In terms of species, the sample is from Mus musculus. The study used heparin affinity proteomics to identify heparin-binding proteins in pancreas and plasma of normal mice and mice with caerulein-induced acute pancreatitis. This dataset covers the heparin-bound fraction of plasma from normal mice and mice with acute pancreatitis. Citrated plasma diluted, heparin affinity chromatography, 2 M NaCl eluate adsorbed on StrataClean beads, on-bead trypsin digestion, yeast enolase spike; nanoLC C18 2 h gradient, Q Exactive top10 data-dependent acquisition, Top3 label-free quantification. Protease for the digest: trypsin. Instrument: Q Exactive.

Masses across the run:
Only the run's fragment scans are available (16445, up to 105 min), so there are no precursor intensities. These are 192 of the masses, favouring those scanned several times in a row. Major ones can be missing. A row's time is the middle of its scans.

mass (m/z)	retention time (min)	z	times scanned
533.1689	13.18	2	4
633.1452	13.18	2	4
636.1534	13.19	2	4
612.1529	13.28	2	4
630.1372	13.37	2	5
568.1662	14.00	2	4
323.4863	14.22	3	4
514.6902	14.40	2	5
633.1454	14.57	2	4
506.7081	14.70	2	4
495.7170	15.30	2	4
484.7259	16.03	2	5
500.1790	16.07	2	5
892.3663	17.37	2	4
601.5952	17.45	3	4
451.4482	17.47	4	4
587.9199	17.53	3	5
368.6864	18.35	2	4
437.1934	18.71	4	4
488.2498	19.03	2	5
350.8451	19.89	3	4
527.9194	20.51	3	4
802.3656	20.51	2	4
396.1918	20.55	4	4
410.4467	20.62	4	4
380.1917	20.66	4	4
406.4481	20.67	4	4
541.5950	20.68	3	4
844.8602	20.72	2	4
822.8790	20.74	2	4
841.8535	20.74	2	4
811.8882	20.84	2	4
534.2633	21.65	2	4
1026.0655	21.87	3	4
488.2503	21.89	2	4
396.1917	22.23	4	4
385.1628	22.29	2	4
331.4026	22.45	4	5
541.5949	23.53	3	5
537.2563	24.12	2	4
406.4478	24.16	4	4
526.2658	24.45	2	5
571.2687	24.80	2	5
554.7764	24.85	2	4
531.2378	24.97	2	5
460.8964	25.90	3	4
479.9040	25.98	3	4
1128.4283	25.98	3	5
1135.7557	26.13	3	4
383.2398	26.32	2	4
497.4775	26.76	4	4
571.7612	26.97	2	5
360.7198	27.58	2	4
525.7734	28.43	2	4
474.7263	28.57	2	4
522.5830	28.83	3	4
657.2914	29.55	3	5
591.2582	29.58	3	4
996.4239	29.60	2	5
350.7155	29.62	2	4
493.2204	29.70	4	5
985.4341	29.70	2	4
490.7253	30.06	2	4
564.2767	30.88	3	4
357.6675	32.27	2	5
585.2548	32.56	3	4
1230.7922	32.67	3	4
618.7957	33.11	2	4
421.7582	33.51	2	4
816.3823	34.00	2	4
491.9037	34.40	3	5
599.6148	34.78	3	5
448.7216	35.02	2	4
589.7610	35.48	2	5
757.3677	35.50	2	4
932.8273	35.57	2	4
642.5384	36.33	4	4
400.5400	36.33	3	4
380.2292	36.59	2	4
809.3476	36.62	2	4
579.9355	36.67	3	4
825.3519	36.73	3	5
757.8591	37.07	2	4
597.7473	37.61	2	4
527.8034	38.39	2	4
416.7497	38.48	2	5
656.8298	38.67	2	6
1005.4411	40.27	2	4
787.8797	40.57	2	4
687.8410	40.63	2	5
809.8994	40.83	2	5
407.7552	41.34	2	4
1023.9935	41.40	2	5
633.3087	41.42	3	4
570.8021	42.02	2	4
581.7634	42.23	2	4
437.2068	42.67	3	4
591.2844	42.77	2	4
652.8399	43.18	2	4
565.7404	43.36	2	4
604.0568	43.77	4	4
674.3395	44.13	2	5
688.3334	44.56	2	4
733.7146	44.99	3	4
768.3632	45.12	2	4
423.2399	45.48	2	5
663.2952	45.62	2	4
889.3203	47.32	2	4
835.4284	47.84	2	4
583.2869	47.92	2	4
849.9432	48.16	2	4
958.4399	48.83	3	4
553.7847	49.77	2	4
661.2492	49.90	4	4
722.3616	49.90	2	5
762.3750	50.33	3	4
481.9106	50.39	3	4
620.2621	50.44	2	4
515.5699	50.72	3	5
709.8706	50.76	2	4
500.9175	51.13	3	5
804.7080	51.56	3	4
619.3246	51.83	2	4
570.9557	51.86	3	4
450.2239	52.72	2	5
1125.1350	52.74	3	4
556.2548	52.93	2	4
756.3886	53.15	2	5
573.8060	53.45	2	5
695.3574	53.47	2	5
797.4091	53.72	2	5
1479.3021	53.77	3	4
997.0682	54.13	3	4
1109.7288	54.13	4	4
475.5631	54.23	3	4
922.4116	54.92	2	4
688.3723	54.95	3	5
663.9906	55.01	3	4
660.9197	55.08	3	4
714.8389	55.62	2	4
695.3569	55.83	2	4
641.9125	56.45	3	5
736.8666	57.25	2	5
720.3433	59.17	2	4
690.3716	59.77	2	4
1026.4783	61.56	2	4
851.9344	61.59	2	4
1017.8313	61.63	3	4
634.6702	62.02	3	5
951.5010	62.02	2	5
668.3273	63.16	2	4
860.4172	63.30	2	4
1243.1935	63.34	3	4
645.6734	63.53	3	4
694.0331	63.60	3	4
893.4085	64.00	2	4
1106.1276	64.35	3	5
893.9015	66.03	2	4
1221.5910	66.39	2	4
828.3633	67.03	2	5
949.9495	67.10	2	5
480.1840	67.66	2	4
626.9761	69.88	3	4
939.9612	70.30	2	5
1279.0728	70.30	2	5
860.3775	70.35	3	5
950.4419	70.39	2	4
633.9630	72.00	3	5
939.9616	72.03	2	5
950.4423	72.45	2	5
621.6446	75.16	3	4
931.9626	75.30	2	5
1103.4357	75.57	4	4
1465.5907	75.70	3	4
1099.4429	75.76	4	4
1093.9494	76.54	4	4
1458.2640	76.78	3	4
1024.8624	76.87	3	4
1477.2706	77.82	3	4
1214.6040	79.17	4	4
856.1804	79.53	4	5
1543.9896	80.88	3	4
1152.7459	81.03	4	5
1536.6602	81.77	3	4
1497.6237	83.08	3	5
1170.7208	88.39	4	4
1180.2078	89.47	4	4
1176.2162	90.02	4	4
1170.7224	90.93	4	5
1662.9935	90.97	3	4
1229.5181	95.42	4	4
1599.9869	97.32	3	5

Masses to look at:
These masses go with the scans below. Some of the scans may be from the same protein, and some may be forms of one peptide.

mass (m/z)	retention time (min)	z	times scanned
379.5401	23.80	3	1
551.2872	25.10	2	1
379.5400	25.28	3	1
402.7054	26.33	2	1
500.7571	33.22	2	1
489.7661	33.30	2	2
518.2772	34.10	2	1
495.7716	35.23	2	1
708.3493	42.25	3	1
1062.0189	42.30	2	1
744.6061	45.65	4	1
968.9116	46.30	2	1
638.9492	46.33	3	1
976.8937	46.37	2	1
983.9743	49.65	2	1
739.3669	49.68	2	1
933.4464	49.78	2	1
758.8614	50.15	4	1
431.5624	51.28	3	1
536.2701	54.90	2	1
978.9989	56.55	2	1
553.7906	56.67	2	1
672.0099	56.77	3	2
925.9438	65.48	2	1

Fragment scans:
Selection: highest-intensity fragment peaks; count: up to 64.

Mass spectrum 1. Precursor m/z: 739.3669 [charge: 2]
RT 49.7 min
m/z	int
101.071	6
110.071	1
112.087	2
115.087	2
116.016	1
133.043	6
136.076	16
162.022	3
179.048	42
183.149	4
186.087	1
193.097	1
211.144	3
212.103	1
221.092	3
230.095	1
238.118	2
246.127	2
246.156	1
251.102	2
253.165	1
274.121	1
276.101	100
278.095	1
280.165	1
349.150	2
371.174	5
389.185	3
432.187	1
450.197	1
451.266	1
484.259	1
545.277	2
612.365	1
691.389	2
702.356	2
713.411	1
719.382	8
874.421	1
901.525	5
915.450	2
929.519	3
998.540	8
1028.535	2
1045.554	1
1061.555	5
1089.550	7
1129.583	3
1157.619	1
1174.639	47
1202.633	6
Peptide call: YGQTLRPIC(+57.02)LPC(+57.02), 99%
Source protein: Complement C2 (Gm20547, B8JJN0)
Marked peaks: 101.071 -> imm. Q | 112.087 -> imm. R-NH3 | 133.043 -> imm. C(cam) | 136.076 -> imm. Y | 179.048 -> y1 | 183.149 -> internal PI-CO | 186.087 -> internal GQ | 193.097 -> a2 | 211.144 -> internal PI | 221.092 -> b2 | 246.127 -> internal IC(+57.02)-CO | 274.121 -> internal IC(+57.02) | 276.101 -> y2 | 349.150 -> b3 | 371.174 -> y3-H2O | 389.185 -> y3 | 432.187 -> b4-H2O | 450.197 -> b4 | 484.259 -> internal PIC(+57.02)L | 545.277 -> b9^2 | 691.389 -> a6 | 702.356 -> b6-NH3 | 719.382 -> b6 | 901.525 -> a8 | 915.450 -> y7 | 929.519 -> b8 | 1028.535 -> y8 | 1061.555 -> a9 | 1089.550 -> b9 | 1129.583 -> y9 | 1174.639 -> a10 | 1202.633 -> b10

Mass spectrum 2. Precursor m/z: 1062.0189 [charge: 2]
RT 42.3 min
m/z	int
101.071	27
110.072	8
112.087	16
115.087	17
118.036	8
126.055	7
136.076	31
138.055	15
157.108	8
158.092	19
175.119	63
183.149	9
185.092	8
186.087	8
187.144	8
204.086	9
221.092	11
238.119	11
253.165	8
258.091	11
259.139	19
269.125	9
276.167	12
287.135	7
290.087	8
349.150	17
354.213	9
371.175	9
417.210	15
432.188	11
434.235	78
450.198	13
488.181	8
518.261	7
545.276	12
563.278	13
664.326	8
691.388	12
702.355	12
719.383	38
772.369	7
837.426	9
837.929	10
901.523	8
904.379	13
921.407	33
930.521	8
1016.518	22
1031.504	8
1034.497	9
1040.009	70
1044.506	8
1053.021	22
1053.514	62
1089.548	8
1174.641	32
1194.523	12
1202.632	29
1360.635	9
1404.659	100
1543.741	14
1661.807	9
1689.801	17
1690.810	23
Against scan 1, the neutral mass is about 645.30 Da heavier. The peaks in common include that scan's b2, b3, b4, b6, b9, b9^2 and b10. Moved by the same mass: scan 1's y2 to 921.407 (y8 here), y3 to 1034.497 (y9 here).
Peptide call: YGQTLRPIC(+57.02)LPC(+57.02)TEGTTR, 99%
Source protein: Complement C2 (Gm20547, B8JJN0)
Marked peaks: 101.071 -> imm. Q | 112.087 -> imm. R-NH3 | 136.076 -> imm. Y | 157.108 -> y1-H2O | 158.092 -> y1-NH3 | 175.119 -> y1 | 186.087 -> internal GQ | 221.092 -> b2 | 258.091 -> internal PC(+57.02) | 259.139 -> y2-NH3 | 269.125 -> internal GQT-H2O | 276.167 -> y2 | 287.135 -> internal GQT | 349.150 -> b3 | 371.175 -> internal PIC(+57.02) | 417.210 -> y4-NH3 | 432.188 -> b4-H2O | 434.235 -> y4 | 450.198 -> b4 | 488.181 -> internal PC(+57.02)TE | 545.276 -> b9^2 | 563.278 -> b5 | 664.326 -> y6 | 691.388 -> a6 | 702.355 -> b6-NH3 | 719.383 -> b6 | 772.369 -> b13-NH3^2 | 837.426 -> y14^2 | 837.929 -> y14^2 M+1 | 904.379 -> y8-NH3 | 921.407 -> y8 | 1034.497 -> y9 | 1053.021 -> prec-H2O^2 | 1053.514 -> prec-NH3^2 | 1089.548 -> b9 | 1174.641 -> a10 | 1194.523 -> y10 | 1202.632 -> b10 | 1404.659 -> y12 | 1543.741 -> b13-NH3 | 1661.807 -> a14 | 1689.801 -> b14 | 1690.810 -> b14 M+1

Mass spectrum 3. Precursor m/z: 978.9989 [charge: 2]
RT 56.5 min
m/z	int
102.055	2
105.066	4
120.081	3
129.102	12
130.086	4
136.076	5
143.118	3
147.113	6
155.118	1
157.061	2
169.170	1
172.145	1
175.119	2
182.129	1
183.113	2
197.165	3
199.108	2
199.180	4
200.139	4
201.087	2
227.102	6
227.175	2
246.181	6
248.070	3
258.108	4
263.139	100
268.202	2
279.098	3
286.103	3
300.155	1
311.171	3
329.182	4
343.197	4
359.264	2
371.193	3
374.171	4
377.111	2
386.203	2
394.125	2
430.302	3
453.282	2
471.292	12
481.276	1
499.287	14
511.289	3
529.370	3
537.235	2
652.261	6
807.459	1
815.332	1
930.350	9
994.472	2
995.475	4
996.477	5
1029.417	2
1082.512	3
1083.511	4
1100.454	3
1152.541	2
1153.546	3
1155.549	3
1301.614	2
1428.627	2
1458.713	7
Peptide call: KAEGIPEFYDYDVALVK, 99%
Source protein: Complement C2 (Gm20547, B8JJN0)
Marked peaks: 102.055 -> imm. E | 120.081 -> imm. F | 129.102 -> y1-H2O | 130.086 -> y1-NH3 | 136.076 -> imm. Y | 147.113 -> y1 | 172.145 -> a2 | 182.129 -> b2-H2O | 183.113 -> b2-NH3 | 200.139 -> b2 | 246.181 -> y2 | 258.108 -> internal AEG | 300.155 -> internal EGI | 311.171 -> b3-H2O | 329.182 -> b3 | 359.264 -> y3 | 371.193 -> internal AEGI | 374.171 -> internal PEF | 386.203 -> b4 | 394.125 -> internal DYD | 430.302 -> y4 | 471.292 -> a5 | 481.276 -> b5-H2O | 499.287 -> b5 | 529.370 -> y5 | 537.235 -> internal PEFY | 652.261 -> internal PEFYD | 807.459 -> y7 | 1428.627 -> b12 | 1458.713 -> y12

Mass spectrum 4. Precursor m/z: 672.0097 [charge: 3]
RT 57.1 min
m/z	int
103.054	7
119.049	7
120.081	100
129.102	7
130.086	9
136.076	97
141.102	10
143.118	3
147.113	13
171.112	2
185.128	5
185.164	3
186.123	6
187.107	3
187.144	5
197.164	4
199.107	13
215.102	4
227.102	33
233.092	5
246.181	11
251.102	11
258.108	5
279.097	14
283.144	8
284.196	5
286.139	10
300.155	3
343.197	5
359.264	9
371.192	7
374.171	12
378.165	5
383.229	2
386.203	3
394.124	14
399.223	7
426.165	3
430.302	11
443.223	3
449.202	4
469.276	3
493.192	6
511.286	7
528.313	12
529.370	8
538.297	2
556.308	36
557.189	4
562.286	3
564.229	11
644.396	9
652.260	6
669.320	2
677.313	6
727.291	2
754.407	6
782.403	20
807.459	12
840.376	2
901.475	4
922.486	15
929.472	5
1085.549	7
Against scan 3, this peptide measures about 57.02 Da heavier. Shared peaks include that scan's y1, y2, y3, y4, y5 and y7. Shifted by that mass: scan 3's b3 to 386.203, b4 to 443.223, b5 to 556.308.
Peptide call: (+57.02)-KAEGIPEFYDYDVALVK, 75% / K(+57.02)AEGIPEFYDYDVALVK, 10%
Source protein: Complement C2 (Gm20547, B8JJN0)
Marked peaks for the first candidate: 120.081 -> b2-H2O^2 | 129.102 -> y1-H2O | 130.086 -> y1-NH3 | 136.076 -> imm. Y | 143.118 -> internal GI-CO | 147.113 -> y1 | 171.112 -> internal GI | 185.128 -> internal AL | 186.123 -> b1 | 187.107 -> internal DV-CO | 199.107 -> internal PE-CO | 215.102 -> internal DV | 227.102 -> internal PE | 246.181 -> y2 | 251.102 -> internal YD-CO | 258.108 -> internal AEG | 279.097 -> internal YD | 284.196 -> internal VAL | 286.139 -> internal DVA | 300.155 -> internal EGI | 359.264 -> y3 | 371.192 -> internal AEGI | 374.171 -> internal PEF | 378.165 -> internal YDV | 386.203 -> b3 | 394.124 -> internal DYD | 399.223 -> internal DVAL | 426.165 -> internal FYD | 430.302 -> y4 | 443.223 -> b4 | 449.202 -> internal YDVA | 493.192 -> internal DYDV | 528.313 -> a5 | 529.370 -> y5 | 538.297 -> b5-H2O | 556.308 -> b5 | 557.189 -> internal YDYD | 644.396 -> y6 | 652.260 -> internal PEFYD | 754.407 -> a7 | 782.403 -> b7 | 807.459 -> y7 | 901.475 -> a8 | 922.486 -> y8 | 929.472 -> b8 | 1085.549 -> y9

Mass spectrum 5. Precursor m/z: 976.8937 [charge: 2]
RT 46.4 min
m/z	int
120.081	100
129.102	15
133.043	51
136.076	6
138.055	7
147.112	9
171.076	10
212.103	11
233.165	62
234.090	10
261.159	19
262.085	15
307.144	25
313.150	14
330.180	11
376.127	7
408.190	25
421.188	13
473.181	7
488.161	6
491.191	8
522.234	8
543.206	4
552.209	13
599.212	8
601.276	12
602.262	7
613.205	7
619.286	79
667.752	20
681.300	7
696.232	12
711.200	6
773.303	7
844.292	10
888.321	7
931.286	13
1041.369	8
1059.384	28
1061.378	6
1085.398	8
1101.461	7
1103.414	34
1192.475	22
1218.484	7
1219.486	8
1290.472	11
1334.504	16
Peptide call: FLC(+57.02)TGGVDPYADPNTC(+57.02)K + a calcium ion in place of two protons (+37.947 Da) (site open), 90%
Source protein: Complement C2 (Gm20547, B8JJN0)
Marked peaks: 120.081 -> imm. F | 129.102 -> y1-H2O | 133.043 -> imm. C(cam) | 136.076 -> imm. Y | 147.112 -> y1 | 212.103 -> internal PN | 233.165 -> a2 | 234.090 -> internal C(+57.02)T-CO | 261.159 -> b2 | 262.085 -> internal C(+57.02)T | 307.144 -> y2 | 313.150 -> internal PNT | 376.127 -> internal NTC(+57.02) | 408.190 -> y3 | 421.188 -> b3 | 473.181 -> internal PNTC(+57.02) | 522.234 -> b4 | 601.276 -> y5-H2O | 602.262 -> y5-NH3 | 619.286 -> y5 | 888.321 -> b8 | 1219.486 -> b11 | 1334.504 -> b12

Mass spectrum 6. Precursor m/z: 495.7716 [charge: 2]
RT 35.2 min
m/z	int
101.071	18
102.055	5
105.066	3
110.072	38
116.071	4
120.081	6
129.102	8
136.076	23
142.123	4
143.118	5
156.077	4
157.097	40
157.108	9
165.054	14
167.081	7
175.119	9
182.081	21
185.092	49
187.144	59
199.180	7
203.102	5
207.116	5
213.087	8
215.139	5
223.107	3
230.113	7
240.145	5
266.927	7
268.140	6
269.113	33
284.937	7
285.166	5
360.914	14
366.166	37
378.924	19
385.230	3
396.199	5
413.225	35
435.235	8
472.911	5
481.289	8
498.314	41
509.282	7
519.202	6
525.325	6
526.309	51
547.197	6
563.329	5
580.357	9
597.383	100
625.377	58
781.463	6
Peptide call: RQQLVPSY, 99%
Source protein: Complement C2 (Gm20547, B8JJN0)
Marked peaks: 101.071 -> imm. Q | 136.076 -> imm. Y | 182.081 -> y1 | 268.140 -> b2-NH3 | 269.113 -> y2 | 285.166 -> b2 | 366.166 -> y3 | 385.230 -> a3 | 396.199 -> b3-NH3 | 413.225 -> b3 | 498.314 -> a4 | 509.282 -> b4-NH3 | 526.309 -> b4 | 597.383 -> a5 | 625.377 -> b5

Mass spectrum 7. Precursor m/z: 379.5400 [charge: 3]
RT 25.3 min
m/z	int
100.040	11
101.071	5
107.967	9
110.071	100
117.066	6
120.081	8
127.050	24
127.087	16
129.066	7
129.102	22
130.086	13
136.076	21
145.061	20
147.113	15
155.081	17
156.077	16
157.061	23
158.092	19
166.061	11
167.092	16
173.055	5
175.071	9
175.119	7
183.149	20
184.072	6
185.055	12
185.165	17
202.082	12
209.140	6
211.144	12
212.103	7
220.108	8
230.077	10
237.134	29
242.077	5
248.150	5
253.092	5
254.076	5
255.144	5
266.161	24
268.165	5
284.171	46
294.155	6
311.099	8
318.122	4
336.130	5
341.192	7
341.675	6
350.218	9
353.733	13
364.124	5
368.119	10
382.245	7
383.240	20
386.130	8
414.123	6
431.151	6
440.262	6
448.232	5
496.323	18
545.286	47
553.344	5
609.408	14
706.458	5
Peptide call: (+57.02)-GDSGGPLIVHK, 65%
Source protein: Complement C2 (Gm20547, B8JJN0), if the peptide is right
Marked peaks: 110.071 -> imm. H | 129.102 -> y1-H2O | 130.086 -> y1-NH3 | 147.113 -> y1 | 202.082 -> a2 | 212.103 -> internal GGP | 230.077 -> b2 | 266.161 -> y2-H2O | 268.165 -> internal GPL | 284.171 -> y2 | 350.218 -> internal IVH | 353.733 -> y6^2 | 382.245 -> y7^2 | 383.240 -> y3 | 431.151 -> b5 | 496.323 -> y4 | 609.408 -> y5 | 706.458 -> y6

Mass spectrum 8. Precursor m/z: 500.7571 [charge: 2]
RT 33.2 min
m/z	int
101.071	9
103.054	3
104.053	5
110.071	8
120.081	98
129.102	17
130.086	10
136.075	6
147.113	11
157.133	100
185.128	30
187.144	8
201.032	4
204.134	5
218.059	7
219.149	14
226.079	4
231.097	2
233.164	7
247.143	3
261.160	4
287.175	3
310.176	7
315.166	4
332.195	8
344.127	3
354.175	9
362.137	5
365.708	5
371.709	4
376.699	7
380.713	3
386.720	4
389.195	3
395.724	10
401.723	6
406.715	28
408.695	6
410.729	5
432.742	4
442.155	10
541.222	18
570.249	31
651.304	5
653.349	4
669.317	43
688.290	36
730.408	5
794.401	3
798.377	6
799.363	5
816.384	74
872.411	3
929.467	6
Peptide call: ALFVSEQGK with a sodium ion in place of a proton (+21.982 Da); the site is not settled, 90%
Source protein: Complement C2 (Gm20547, B8JJN0)
Marked peaks: 101.071 -> imm. Q | 120.081 -> imm. F | 129.102 -> y1-H2O | 130.086 -> y1-NH3 | 147.113 -> y1 | 157.133 -> a2 | 185.128 -> b2 | 204.134 -> y2 | 219.149 -> internal FV-CO | 233.164 -> internal LF-CO | 247.143 -> internal FV | 261.160 -> internal LF | 315.166 -> y3-NH3 | 332.195 -> b3 | 408.695 -> y7^2 | 570.249 -> y5 | 651.304 -> b6-H2O | 669.317 -> b6 | 798.377 -> y7-H2O | 799.363 -> y7-NH3 | 816.384 -> y7 | 929.467 -> y8

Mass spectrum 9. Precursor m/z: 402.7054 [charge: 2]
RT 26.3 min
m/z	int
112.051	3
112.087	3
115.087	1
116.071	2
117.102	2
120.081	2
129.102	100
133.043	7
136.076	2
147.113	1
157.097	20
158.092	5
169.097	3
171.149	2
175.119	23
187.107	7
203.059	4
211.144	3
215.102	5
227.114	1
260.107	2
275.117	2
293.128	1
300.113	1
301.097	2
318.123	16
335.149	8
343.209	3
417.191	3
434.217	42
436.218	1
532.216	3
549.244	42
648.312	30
Peptide call: GVVDVC(+57.02)R, 99%
Source protein: Complement C2 (Gm20547, B8JJN0)
Marked peaks: 112.087 -> imm. R-NH3 | 129.102 -> a2 | 133.043 -> imm. C(cam) | 157.097 -> b2 | 158.092 -> y1-NH3 | 175.119 -> y1 | 187.107 -> internal VD-CO | 215.102 -> internal VD | 260.107 -> internal VC(+57.02) | 318.123 -> y2-NH3 | 335.149 -> y2 | 417.191 -> y3-NH3 | 434.217 -> y3 | 532.216 -> y4-NH3 | 549.244 -> y4 | 648.312 -> y5

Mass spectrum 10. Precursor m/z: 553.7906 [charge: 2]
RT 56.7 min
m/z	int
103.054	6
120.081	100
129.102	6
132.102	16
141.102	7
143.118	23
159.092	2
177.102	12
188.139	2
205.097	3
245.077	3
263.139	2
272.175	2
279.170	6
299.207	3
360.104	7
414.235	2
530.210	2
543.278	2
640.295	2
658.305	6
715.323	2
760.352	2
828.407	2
Peptide call: (+57.02)-LKDEDLGFL, 70%
Source protein: Complement C2 (Gm20547, B8JJN0), if the peptide is right
Marked peaks: 120.081 -> imm. F | 132.102 -> y1 | 143.118 -> a1 | 177.102 -> internal GF-CO | 205.097 -> internal GF | 245.077 -> internal DE | 263.139 -> b4-H2O^2 | 279.170 -> y2 | 299.207 -> b2 | 360.104 -> internal DED | 414.235 -> b3 | 543.278 -> b4 | 640.295 -> b5-H2O | 658.305 -> b5 | 828.407 -> b7

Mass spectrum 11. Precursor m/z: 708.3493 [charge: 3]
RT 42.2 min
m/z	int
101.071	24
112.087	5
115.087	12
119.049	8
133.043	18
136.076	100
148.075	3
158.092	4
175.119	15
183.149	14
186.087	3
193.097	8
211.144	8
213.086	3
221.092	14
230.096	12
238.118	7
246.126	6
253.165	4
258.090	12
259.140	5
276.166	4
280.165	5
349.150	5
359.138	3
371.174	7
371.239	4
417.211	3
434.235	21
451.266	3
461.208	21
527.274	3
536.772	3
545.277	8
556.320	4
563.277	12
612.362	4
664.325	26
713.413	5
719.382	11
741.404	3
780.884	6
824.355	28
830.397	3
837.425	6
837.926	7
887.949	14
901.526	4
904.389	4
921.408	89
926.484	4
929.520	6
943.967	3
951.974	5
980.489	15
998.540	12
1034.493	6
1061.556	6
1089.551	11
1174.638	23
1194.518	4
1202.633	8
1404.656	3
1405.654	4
Same neutral mass as scan 2, in a different charge state and at about the same time. Recurring here: that scan's y2, y4, y6, y8, y9, y10, y12 and y14^2.
Peptide call: YGQTLRPIC(+57.02)LPC(+57.02)TEGTTR, 99%
Source protein: Complement C2 (Gm20547, B8JJN0)
Marked peaks: 101.071 -> imm. Q | 112.087 -> imm. R-NH3 | 133.043 -> imm. C(cam) | 136.076 -> imm. Y | 158.092 -> y1-NH3 | 175.119 -> y1 | 183.149 -> internal PI-CO | 186.087 -> internal GQ | 193.097 -> a2 | 211.144 -> internal PI | 221.092 -> b2 | 230.096 -> internal PC(+57.02)-CO | 258.090 -> internal PC(+57.02) | 259.140 -> y2-NH3 | 276.166 -> y2 | 349.150 -> b3 | 359.138 -> internal PC(+57.02)T | 371.174 -> internal PIC(+57.02) | 371.239 -> internal TLR | 417.211 -> y4-NH3 | 434.235 -> y4 | 461.208 -> y8^2 | 527.274 -> internal RPIC(+57.02) | 545.277 -> b9^2 | 563.277 -> b5 | 664.325 -> y6 | 719.382 -> b6 | 780.884 -> b13^2 | 824.355 -> y7 | 837.425 -> y14^2 | 837.926 -> y14^2 M+1 | 887.949 -> y15^2 | 901.526 -> a8 | 904.389 -> y8-NH3 | 921.408 -> y8 | 929.520 -> b8 | 951.974 -> y16^2 | 980.489 -> y17^2 | 1034.493 -> y9 | 1061.556 -> a9 | 1089.551 -> b9 | 1174.638 -> a10 | 1194.518 -> y10 | 1202.633 -> b10 | 1404.656 -> y12 | 1405.654 -> y12 M+1

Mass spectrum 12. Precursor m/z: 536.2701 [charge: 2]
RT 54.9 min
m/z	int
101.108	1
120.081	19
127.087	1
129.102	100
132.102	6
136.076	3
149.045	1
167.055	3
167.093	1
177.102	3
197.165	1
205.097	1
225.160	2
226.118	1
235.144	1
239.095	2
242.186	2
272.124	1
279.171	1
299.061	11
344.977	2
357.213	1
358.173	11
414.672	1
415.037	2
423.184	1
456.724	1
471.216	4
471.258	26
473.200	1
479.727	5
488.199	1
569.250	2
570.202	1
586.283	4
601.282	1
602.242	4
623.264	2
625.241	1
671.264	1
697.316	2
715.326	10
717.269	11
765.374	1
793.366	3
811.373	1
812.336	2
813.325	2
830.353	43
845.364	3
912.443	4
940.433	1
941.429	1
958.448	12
Peptide call: unassigned

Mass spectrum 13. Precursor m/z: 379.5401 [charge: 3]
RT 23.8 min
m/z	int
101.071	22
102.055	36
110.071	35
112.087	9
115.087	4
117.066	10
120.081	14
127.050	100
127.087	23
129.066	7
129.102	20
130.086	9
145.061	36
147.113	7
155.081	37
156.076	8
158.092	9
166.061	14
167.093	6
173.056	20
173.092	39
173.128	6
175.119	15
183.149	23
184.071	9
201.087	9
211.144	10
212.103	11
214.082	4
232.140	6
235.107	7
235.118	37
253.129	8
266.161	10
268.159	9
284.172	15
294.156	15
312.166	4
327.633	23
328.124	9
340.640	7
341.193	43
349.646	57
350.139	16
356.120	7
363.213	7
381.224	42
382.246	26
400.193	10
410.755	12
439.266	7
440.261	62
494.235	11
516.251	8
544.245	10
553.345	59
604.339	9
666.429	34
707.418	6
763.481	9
Peptide call: GDSGGPLIVH(+57.02)K, 70%
Source protein: Complement C2 (Gm20547, B8JJN0), if the peptide is right
Marked peaks: 110.071 -> imm. H | 129.102 -> y1-H2O | 130.086 -> y1-NH3 | 145.061 -> a2 | 147.113 -> y1 | 173.056 -> b2 | 212.103 -> internal GGP | 341.193 -> y2 | 356.120 -> b5-H2O | 382.246 -> y6^2 | 410.755 -> y7^2 | 439.266 -> y8^2 | 440.261 -> y3 | 553.345 -> y4 | 666.429 -> y5 | 763.481 -> y6

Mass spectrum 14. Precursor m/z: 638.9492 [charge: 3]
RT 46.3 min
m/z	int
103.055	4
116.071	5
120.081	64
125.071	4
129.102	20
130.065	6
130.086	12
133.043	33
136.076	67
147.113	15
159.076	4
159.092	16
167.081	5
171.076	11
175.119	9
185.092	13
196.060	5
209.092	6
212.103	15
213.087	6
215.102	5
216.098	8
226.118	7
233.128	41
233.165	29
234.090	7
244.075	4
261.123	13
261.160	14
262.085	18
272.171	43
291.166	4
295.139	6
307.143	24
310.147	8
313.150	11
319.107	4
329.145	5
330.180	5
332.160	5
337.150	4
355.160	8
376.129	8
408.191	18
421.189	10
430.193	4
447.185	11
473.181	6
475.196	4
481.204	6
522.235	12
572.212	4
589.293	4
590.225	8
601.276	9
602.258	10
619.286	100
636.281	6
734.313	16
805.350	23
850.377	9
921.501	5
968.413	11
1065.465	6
Compared with scan 5, the neutral mass is about 37.95 Da lighter. Recurring here: that scan's b2, b3, b4, y1, y2, y3 and y5. Shifted by that mass: scan 5's b8 to 850.377.
Peptide call: FLC(+57.02)TGGVDPYADPNTC(+57.02)K, 99%
Source protein: Complement C2 (Gm20547, B8JJN0)
Marked peaks: 120.081 -> imm. F | 129.102 -> y1-H2O | 130.086 -> y1-NH3 | 133.043 -> imm. C(cam) | 136.076 -> imm. Y | 147.113 -> y1 | 159.076 -> internal TG | 185.092 -> internal DP-CO | 212.103 -> internal PN | 213.087 -> internal DP | 215.102 -> internal VD | 216.098 -> internal NT | 233.128 -> internal PY-CO | 233.165 -> a2 | 234.090 -> internal C(+57.02)T-CO | 244.075 -> internal C(+57.02)T-H2O | 261.123 -> internal PY | 261.160 -> b2 | 262.085 -> internal C(+57.02)T | 295.139 -> internal PNT-H2O | 307.143 -> y2 | 310.147 -> y5^2 | 313.150 -> internal PNT | 319.107 -> internal C(+57.02)TG | 329.145 -> internal GGVD | 332.160 -> internal PYA | 376.129 -> internal NTC(+57.02) | 408.191 -> y3 | 421.189 -> b3 | 447.185 -> internal DPYA | 473.181 -> internal PNTC(+57.02) | 522.235 -> b4 | 601.276 -> y5-H2O | 602.258 -> y5-NH3 | 619.286 -> y5 | 636.281 -> b6 | 734.313 -> y6 | 805.350 -> y7 | 850.377 -> b8 | 968.413 -> y8 | 1065.465 -> y9

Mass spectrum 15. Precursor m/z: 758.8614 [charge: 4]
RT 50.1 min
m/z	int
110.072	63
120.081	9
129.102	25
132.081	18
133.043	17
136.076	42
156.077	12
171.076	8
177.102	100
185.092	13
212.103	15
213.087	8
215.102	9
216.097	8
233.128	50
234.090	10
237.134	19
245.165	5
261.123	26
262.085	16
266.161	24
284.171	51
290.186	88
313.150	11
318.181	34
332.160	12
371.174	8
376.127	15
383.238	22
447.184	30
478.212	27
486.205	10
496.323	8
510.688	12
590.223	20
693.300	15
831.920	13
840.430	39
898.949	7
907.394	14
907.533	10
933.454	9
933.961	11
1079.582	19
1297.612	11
Peptide call: (+57.02)-FLC(+57.02)TGGVDPYADPNTC(+57.02)KGDSGGPLIVHK, 40%
Source protein: Complement C2 (Gm20547, B8JJN0), if the peptide is right
Marked peaks: 110.072 -> imm. H | 120.081 -> imm. F | 129.102 -> y1-H2O | 133.043 -> imm. C(cam) | 136.076 -> imm. Y | 177.102 -> a1 | 185.092 -> internal DP-CO | 212.103 -> internal PN | 213.087 -> internal DP | 215.102 -> internal VD | 216.097 -> internal NT | 233.128 -> internal PY-CO | 234.090 -> internal C(+57.02)T-CO | 237.134 -> internal VH | 261.123 -> internal PY | 262.085 -> internal C(+57.02)T | 266.161 -> y2-H2O | 284.171 -> y2 | 290.186 -> a2 | 313.150 -> internal PNT | 318.181 -> b2 | 332.160 -> internal PYA | 376.127 -> internal NTC(+57.02) | 383.238 -> y3 | 447.184 -> internal DPYA | 478.212 -> b3 | 496.323 -> y4 | 693.300 -> b6 | 831.920 -> y16-NH3^2 | 840.430 -> y16^2 | 907.394 -> b8 | 907.533 -> y9 | 933.454 -> y18^2 | 933.961 -> y18^2 M+1 | 1079.582 -> y11

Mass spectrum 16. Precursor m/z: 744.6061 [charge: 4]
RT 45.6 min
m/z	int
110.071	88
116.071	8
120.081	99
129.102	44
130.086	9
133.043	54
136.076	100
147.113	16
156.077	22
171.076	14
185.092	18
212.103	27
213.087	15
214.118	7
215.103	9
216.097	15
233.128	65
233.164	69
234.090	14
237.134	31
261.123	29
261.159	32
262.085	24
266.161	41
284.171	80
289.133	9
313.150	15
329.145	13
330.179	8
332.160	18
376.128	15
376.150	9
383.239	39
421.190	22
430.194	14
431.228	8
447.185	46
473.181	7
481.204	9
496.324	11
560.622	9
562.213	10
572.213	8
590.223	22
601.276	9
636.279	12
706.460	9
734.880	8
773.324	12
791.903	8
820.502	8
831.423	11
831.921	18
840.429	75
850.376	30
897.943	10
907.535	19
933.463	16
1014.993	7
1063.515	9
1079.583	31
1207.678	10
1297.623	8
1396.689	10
Against scan 14, this peptide measures about 1060.57 Da heavier. Recurring here: scan 14's b2, b3, b6, b8 and y1. Shifted by that mass, divided by the ion's charge: that scan's y5^2 to 840.429 (y16^2 here).
Peptide call: FLC(+57.02)TGGVDPYADPNTC(+57.02)KGDSGGPLIVHK, 99%
Source protein: Complement C2 (Gm20547, B8JJN0)
Marked peaks: 110.071 -> imm. H | 120.081 -> imm. F | 129.102 -> y1-H2O | 130.086 -> y1-NH3 | 133.043 -> imm. C(cam) | 136.076 -> imm. Y | 147.113 -> y1 | 185.092 -> internal DP-CO | 212.103 -> internal PN | 213.087 -> internal DP | 214.118 -> internal GGV | 215.103 -> internal VD | 216.097 -> internal NT | 233.128 -> internal PY-CO | 233.164 -> a2 | 234.090 -> internal C(+57.02)T-CO | 237.134 -> internal VH | 261.123 -> internal PY | 261.159 -> b2 | 262.085 -> internal C(+57.02)T | 266.161 -> y2-H2O | 284.171 -> y2 | 289.133 -> internal C(+57.02)K | 313.150 -> internal PNT | 329.145 -> internal GGVD | 332.160 -> internal PYA | 376.128 -> internal NTC(+57.02) | 376.150 -> internal DPY | 383.239 -> y3 | 421.190 -> b3 | 447.185 -> internal DPYA | 473.181 -> internal PNTC(+57.02) | 496.324 -> y4 | 560.622 -> y16^3 | 601.276 -> internal PNTC(+57.02)K | 636.279 -> b6 | 706.460 -> y6 | 734.880 -> y14^2 | 791.903 -> y15^2 | 820.502 -> y8 | 831.423 -> y16-H2O^2 | 831.921 -> y16-NH3^2 | 840.429 -> y16^2 | 850.376 -> b8 | 897.943 -> y17^2 | 907.535 -> y9 | 933.463 -> y18^2 | 1014.993 -> y19^2 | 1063.515 -> y20^2 | 1079.583 -> y11 | 1207.678 -> y12

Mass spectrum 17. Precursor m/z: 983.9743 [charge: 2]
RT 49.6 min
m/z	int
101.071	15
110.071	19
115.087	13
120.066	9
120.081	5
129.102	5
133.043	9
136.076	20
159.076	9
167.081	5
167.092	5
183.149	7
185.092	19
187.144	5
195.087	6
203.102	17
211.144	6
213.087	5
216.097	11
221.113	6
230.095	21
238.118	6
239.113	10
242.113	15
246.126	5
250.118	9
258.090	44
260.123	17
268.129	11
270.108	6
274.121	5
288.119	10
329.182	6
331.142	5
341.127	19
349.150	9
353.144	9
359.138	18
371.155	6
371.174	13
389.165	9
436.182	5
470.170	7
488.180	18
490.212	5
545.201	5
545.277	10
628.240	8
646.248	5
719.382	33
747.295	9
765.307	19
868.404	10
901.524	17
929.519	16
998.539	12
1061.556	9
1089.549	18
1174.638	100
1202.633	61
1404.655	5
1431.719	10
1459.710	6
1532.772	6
Against scan 2, the neutral mass is about 156.09 Da lighter. Recurring here: that scan's b3, b6, b9, b9^2 and b10. Shifted by that mass: that scan's y8 to 765.307 (y7 here).
Peptide call: YGQTLRPIC(+57.02)LPC(+57.02)TEGTT, 99%
Source protein: Complement C2 (Gm20547, B8JJN0)
Marked peaks: 101.071 -> imm. Q | 120.066 -> y1 | 133.043 -> imm. C(cam) | 136.076 -> imm. Y | 203.102 -> y2-H2O | 221.113 -> y2 | 260.123 -> y3-H2O | 270.108 -> internal TEG-H2O | 288.119 -> internal TEG | 331.142 -> b3-H2O | 341.127 -> internal PC(+57.02)T-H2O | 349.150 -> b3 | 359.138 -> internal PC(+57.02)T | 371.174 -> internal PIC(+57.02) | 389.165 -> y4-H2O | 488.180 -> internal PC(+57.02)TE | 490.212 -> y5-H2O | 545.201 -> internal PC(+57.02)TEG | 545.277 -> b9^2 | 646.248 -> internal PC(+57.02)TEGT | 719.382 -> b6 | 747.295 -> y7-H2O | 765.307 -> y7 | 901.524 -> a8 | 929.519 -> b8 | 1061.556 -> a9 | 1089.549 -> b9 | 1174.638 -> a10 | 1202.633 -> b10 | 1404.655 -> y12 | 1431.719 -> a12 | 1459.710 -> b12

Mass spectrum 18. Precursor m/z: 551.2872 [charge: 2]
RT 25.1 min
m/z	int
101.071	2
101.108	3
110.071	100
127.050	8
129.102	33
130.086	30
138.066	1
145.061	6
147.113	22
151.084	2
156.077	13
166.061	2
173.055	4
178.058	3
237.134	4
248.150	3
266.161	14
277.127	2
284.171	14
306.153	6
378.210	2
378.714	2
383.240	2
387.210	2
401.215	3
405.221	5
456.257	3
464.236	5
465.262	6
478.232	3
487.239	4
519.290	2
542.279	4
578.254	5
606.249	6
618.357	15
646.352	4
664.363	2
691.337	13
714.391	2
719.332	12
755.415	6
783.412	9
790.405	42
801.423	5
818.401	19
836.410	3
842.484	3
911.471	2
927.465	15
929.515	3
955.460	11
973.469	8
Peptide call: no confident match

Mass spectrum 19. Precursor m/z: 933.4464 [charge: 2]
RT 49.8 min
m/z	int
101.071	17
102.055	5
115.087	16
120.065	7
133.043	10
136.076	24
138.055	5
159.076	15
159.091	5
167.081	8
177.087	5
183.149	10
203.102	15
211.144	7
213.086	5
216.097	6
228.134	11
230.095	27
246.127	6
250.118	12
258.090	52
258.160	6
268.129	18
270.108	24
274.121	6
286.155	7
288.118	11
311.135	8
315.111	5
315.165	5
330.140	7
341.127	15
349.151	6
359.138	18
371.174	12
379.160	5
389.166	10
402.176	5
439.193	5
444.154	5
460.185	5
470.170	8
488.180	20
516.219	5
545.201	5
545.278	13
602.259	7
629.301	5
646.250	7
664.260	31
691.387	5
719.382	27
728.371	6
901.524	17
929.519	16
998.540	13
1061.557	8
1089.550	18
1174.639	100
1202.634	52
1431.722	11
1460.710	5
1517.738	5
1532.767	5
Against scan 17, this peptide measures about 101.06 Da lighter. Shared peaks include that scan's b3, b6, b8, b9, b9^2, b10 and y1. Shifted by that mass: that scan's y7 to 664.260 (y6 here).
Peptide call: YGQTLRPIC(+57.02)LPC(+57.02)TEGT, 90%
Source protein: Complement C2 (Gm20547, B8JJN0)
Marked peaks: 101.071 -> imm. Q | 102.055 -> y1-H2O | 120.065 -> y1 | 133.043 -> imm. C(cam) | 136.076 -> imm. Y | 159.076 -> y2-H2O | 177.087 -> y2 | 288.118 -> y3-H2O | 341.127 -> internal PC(+57.02)T-H2O | 349.151 -> b3 | 359.138 -> internal PC(+57.02)T | 371.174 -> internal PIC(+57.02) | 389.166 -> y4-H2O | 488.180 -> internal PC(+57.02)TE | 545.201 -> internal PC(+57.02)TEG | 545.278 -> b9^2 | 646.250 -> y6-H2O | 664.260 -> y6 | 691.387 -> a6 | 719.382 -> b6 | 901.524 -> a8 | 929.519 -> b8 | 1061.557 -> a9 | 1089.550 -> b9 | 1174.639 -> a10 | 1202.634 -> b10 | 1517.738 -> y13

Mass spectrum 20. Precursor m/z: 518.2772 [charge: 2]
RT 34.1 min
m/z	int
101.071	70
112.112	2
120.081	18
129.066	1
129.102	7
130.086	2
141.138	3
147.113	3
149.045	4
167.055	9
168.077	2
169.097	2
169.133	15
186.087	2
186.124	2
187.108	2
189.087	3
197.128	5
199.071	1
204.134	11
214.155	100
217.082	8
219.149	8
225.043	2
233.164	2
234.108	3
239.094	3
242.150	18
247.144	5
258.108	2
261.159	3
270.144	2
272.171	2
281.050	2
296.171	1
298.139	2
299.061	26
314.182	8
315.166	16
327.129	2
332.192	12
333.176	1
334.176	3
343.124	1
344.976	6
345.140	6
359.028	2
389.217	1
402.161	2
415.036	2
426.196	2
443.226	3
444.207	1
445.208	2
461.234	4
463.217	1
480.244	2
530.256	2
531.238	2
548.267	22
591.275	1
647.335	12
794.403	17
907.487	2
Peptide call: (+57.02)-ALFVSEQGK, 90%
Source protein: Complement C2 (Gm20547, B8JJN0)
Marked peaks: 101.071 -> a1 | 120.081 -> imm. F | 129.066 -> b1 | 129.102 -> y1-H2O | 130.086 -> y1-NH3 | 147.113 -> y1 | 186.087 -> internal QG | 186.124 -> y2-H2O | 187.108 -> y2-NH3 | 189.087 -> internal SE-CO | 199.071 -> internal SE-H2O | 204.134 -> y2 | 214.155 -> a2 | 217.082 -> internal SE | 219.149 -> internal FV-CO | 233.164 -> internal LF-CO | 242.150 -> b2 | 247.144 -> internal FV | 258.108 -> internal EQ | 261.159 -> internal LF | 314.182 -> y3-H2O | 315.166 -> y3-NH3 | 327.129 -> internal SEQ-H2O | 332.192 -> y3 | 334.176 -> internal FVS | 345.140 -> internal SEQ | 389.217 -> b3 | 402.161 -> internal SEQG | 443.226 -> y4-H2O | 444.207 -> y4-NH3 | 461.234 -> y4 | 463.217 -> internal FVSE | 530.256 -> y5-H2O | 531.238 -> y5-NH3 | 548.267 -> y5 | 647.335 -> y6 | 794.403 -> y7 | 907.487 -> y8

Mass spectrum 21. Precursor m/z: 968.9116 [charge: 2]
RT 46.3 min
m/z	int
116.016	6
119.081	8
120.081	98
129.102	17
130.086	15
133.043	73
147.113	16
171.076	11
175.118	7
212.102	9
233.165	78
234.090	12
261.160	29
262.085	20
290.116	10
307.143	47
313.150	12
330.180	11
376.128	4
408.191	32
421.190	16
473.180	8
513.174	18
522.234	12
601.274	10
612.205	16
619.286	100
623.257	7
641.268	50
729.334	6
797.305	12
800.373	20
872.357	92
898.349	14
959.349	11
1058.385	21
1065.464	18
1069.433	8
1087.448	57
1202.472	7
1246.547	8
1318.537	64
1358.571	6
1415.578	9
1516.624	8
Against scan 14, the neutral mass is about 21.98 Da heavier. Shared peaks include scan 14's b2, b3, b4, y1, y2, y3, y5 and y9. Moved by the same mass: scan 14's b8 to 872.357.
Peptide call: FLC(+57.02)TGGVDPYADPNTC(+57.02)K and a sodium ion in place of a proton (+21.982 Da), position not fixed by the fragments, 90%
Source protein: Complement C2 (Gm20547, B8JJN0)
Marked peaks: 120.081 -> imm. F | 129.102 -> y1-H2O | 130.086 -> y1-NH3 | 133.043 -> imm. C(cam) | 147.113 -> y1 | 212.102 -> internal PN | 233.165 -> a2 | 234.090 -> internal C(+57.02)T-CO | 261.160 -> b2 | 262.085 -> internal C(+57.02)T | 290.116 -> y2-NH3 | 307.143 -> y2 | 313.150 -> internal PNT | 376.128 -> internal NTC(+57.02) | 408.191 -> y3 | 421.190 -> b3 | 473.180 -> internal PNTC(+57.02) | 522.234 -> b4 | 601.274 -> y5-H2O | 619.286 -> y5 | 872.357 -> b8 | 1065.464 -> y9 | 1202.472 -> y10 | 1318.537 -> b12 | 1358.571 -> y12 | 1415.578 -> b13 | 1516.624 -> y14

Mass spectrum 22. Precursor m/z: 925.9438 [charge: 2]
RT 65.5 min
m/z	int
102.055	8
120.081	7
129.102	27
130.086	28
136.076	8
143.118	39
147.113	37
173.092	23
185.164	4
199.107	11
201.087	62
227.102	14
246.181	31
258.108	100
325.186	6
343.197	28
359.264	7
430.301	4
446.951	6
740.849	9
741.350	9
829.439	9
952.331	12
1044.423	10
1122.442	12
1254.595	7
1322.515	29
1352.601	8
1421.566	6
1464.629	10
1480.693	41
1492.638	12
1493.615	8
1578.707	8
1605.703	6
Compared with scan 3, the neutral mass is about 106.11 Da lighter. The peaks in common include that scan's y1, y2, y3 and y4. Shifted by that mass: that scan's b12 to 1322.515 (b11 here).
Peptide call: AEGIPEFYDYDVALVK plus a sodium ion in place of a proton (+21.982 Da), site not determined, 90%
Source protein: Complement C2 (Gm20547, B8JJN0)
Marked peaks: 102.055 -> imm. E | 120.081 -> imm. F | 129.102 -> y1-H2O | 130.086 -> y1-NH3 | 136.076 -> imm. Y | 147.113 -> y1 | 173.092 -> a2 | 199.107 -> internal PE-CO | 201.087 -> b2 | 227.102 -> internal PE | 246.181 -> y2 | 258.108 -> b3 | 359.264 -> y3 | 430.301 -> y4 | 740.849 -> y12^2 | 741.350 -> y12^2 M+1 | 829.439 -> y7 | 1254.595 -> y10 | 1322.515 -> b11 | 1480.693 -> y12 | 1605.703 -> b14

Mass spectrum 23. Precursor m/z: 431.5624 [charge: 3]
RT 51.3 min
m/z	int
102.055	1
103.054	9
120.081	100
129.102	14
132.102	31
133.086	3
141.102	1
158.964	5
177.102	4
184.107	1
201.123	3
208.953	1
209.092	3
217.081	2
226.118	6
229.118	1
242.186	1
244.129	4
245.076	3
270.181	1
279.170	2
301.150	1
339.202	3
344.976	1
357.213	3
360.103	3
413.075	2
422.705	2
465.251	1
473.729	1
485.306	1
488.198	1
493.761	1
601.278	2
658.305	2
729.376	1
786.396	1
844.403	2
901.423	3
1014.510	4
Peptide call: DKLKDEDLGFL, 98%
Source protein: Complement C2 (Gm20547, B8JJN0)
Marked peaks: 102.055 -> imm. E | 120.081 -> imm. F | 132.102 -> y1 | 201.123 -> internal DL-CO | 217.081 -> internal DE-CO | 226.118 -> b2-H2O | 229.118 -> internal DL | 242.186 -> internal KL | 244.129 -> b2 | 245.076 -> internal DE | 279.170 -> y2 | 339.202 -> b3-H2O | 357.213 -> b3 | 360.103 -> internal DED | 422.705 -> b7^2 | 485.306 -> b4 | 488.198 -> internal KDED | 729.376 -> b6 | 844.403 -> b7 | 1014.510 -> b9

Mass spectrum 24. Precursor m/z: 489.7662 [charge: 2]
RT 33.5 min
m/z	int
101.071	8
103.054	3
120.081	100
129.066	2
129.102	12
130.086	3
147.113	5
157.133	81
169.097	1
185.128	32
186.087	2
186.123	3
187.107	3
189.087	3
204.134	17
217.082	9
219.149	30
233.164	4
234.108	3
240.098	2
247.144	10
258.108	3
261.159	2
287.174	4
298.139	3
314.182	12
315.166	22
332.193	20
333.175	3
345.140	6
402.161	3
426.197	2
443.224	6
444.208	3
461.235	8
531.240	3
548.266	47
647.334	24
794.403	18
Compared with scan 20, the neutral mass is about 57.02 Da lighter. Recurring here: that scan's y1, y2, y4, y5 and y7. Shifted by that mass: that scan's b2 to 185.128, b3 to 332.193.
Peptide call: ALFVSEQGK, 99%
Source protein: Complement C2 (Gm20547, B8JJN0)
Marked peaks: 101.071 -> imm. Q | 120.081 -> imm. F | 129.102 -> y1-H2O | 130.086 -> y1-NH3 | 147.113 -> y1 | 157.133 -> a2 | 185.128 -> b2 | 186.087 -> internal QG | 186.123 -> y2-H2O | 187.107 -> y2-NH3 | 189.087 -> internal SE-CO | 204.134 -> y2 | 217.082 -> internal SE | 219.149 -> internal FV-CO | 233.164 -> internal LF-CO | 240.098 -> internal EQ-H2O | 247.144 -> internal FV | 258.108 -> internal EQ | 261.159 -> internal LF | 314.182 -> y3-H2O | 315.166 -> y3-NH3 | 332.193 -> b3 | 345.140 -> internal SEQ | 402.161 -> internal SEQG | 443.224 -> y4-H2O | 444.208 -> y4-NH3 | 461.235 -> y4 | 531.240 -> y5-NH3 | 548.266 -> y5 | 647.334 -> b6 | 794.403 -> y7

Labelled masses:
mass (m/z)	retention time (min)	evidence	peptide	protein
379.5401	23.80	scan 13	GDSGGPLIVH(+57.02)K (uncertain)	Complement C2 (B8JJN0), if the peptide is right
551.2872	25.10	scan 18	unassigned	-
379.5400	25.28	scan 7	(+57.02)-GDSGGPLIVHK (uncertain)	Complement C2 (B8JJN0), if the peptide is right
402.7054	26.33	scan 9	GVVDVC(+57.02)R	Complement C2 (B8JJN0)
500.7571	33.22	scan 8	ALFVSEQGK plus a sodium ion in place of a proton (+21.982 Da), site not determined	Complement C2 (B8JJN0)
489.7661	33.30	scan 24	ALFVSEQGK	Complement C2 (B8JJN0)
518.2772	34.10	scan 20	(+57.02)-ALFVSEQGK	Complement C2 (B8JJN0)
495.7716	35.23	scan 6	RQQLVPSY	Complement C2 (B8JJN0)
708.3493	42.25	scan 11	YGQTLRPIC(+57.02)LPC(+57.02)TEGTTR	Complement C2 (B8JJN0)
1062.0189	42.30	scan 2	YGQTLRPIC(+57.02)LPC(+57.02)TEGTTR	Complement C2 (B8JJN0)
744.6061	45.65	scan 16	FLC(+57.02)TGGVDPYADPNTC(+57.02)KGDSGGPLIVHK	Complement C2 (B8JJN0)
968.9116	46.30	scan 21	FLC(+57.02)TGGVDPYADPNTC(+57.02)K with a sodium ion in place of a proton (+21.982 Da); the site is not settled	Complement C2 (B8JJN0)
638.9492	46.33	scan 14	FLC(+57.02)TGGVDPYADPNTC(+57.02)K	Complement C2 (B8JJN0)
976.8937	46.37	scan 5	FLC(+57.02)TGGVDPYADPNTC(+57.02)K, carrying a calcium ion in place of two protons (+37.947 Da) at an undetermined site	Complement C2 (B8JJN0)
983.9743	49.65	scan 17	YGQTLRPIC(+57.02)LPC(+57.02)TEGTT	Complement C2 (B8JJN0)
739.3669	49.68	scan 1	YGQTLRPIC(+57.02)LPC(+57.02)	Complement C2 (B8JJN0)
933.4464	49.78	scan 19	YGQTLRPIC(+57.02)LPC(+57.02)TEGT	Complement C2 (B8JJN0)
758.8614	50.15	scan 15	(+57.02)-FLC(+57.02)TGGVDPYADPNTC(+57.02)KGDSGGPLIVHK (only a guess)	Complement C2 (B8JJN0), if the peptide is right
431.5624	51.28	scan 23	DKLKDEDLGFL	Complement C2 (B8JJN0)
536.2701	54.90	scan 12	unassigned	-
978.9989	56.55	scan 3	KAEGIPEFYDYDVALVK	Complement C2 (B8JJN0)
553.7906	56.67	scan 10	(+57.02)-LKDEDLGFL (uncertain)	Complement C2 (B8JJN0), if the peptide is right
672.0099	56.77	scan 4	(+57.02)-KAEGIPEFYDYDVALVK (site uncertain)	Complement C2 (B8JJN0)
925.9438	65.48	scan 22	AEGIPEFYDYDVALVK + a sodium ion in place of a proton (+21.982 Da) (site open)	Complement C2 (B8JJN0)

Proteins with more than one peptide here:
- Scans 1, 2, 3, 4, 5, 6, 8, 9, 11, 14, 16, 17, 19, 20, 21, 22, 23 and 24: 12 peptides of Complement C2 (Gm20547, B8JJN0). These scans cover residues 1077-1093, 1100-1117, 1142-1150, 1192-1219, 1232-1238, 1242-1249 and 1266-1276 of its 1276 residues. Scans 7, 10, 13 and 15 may belong here too.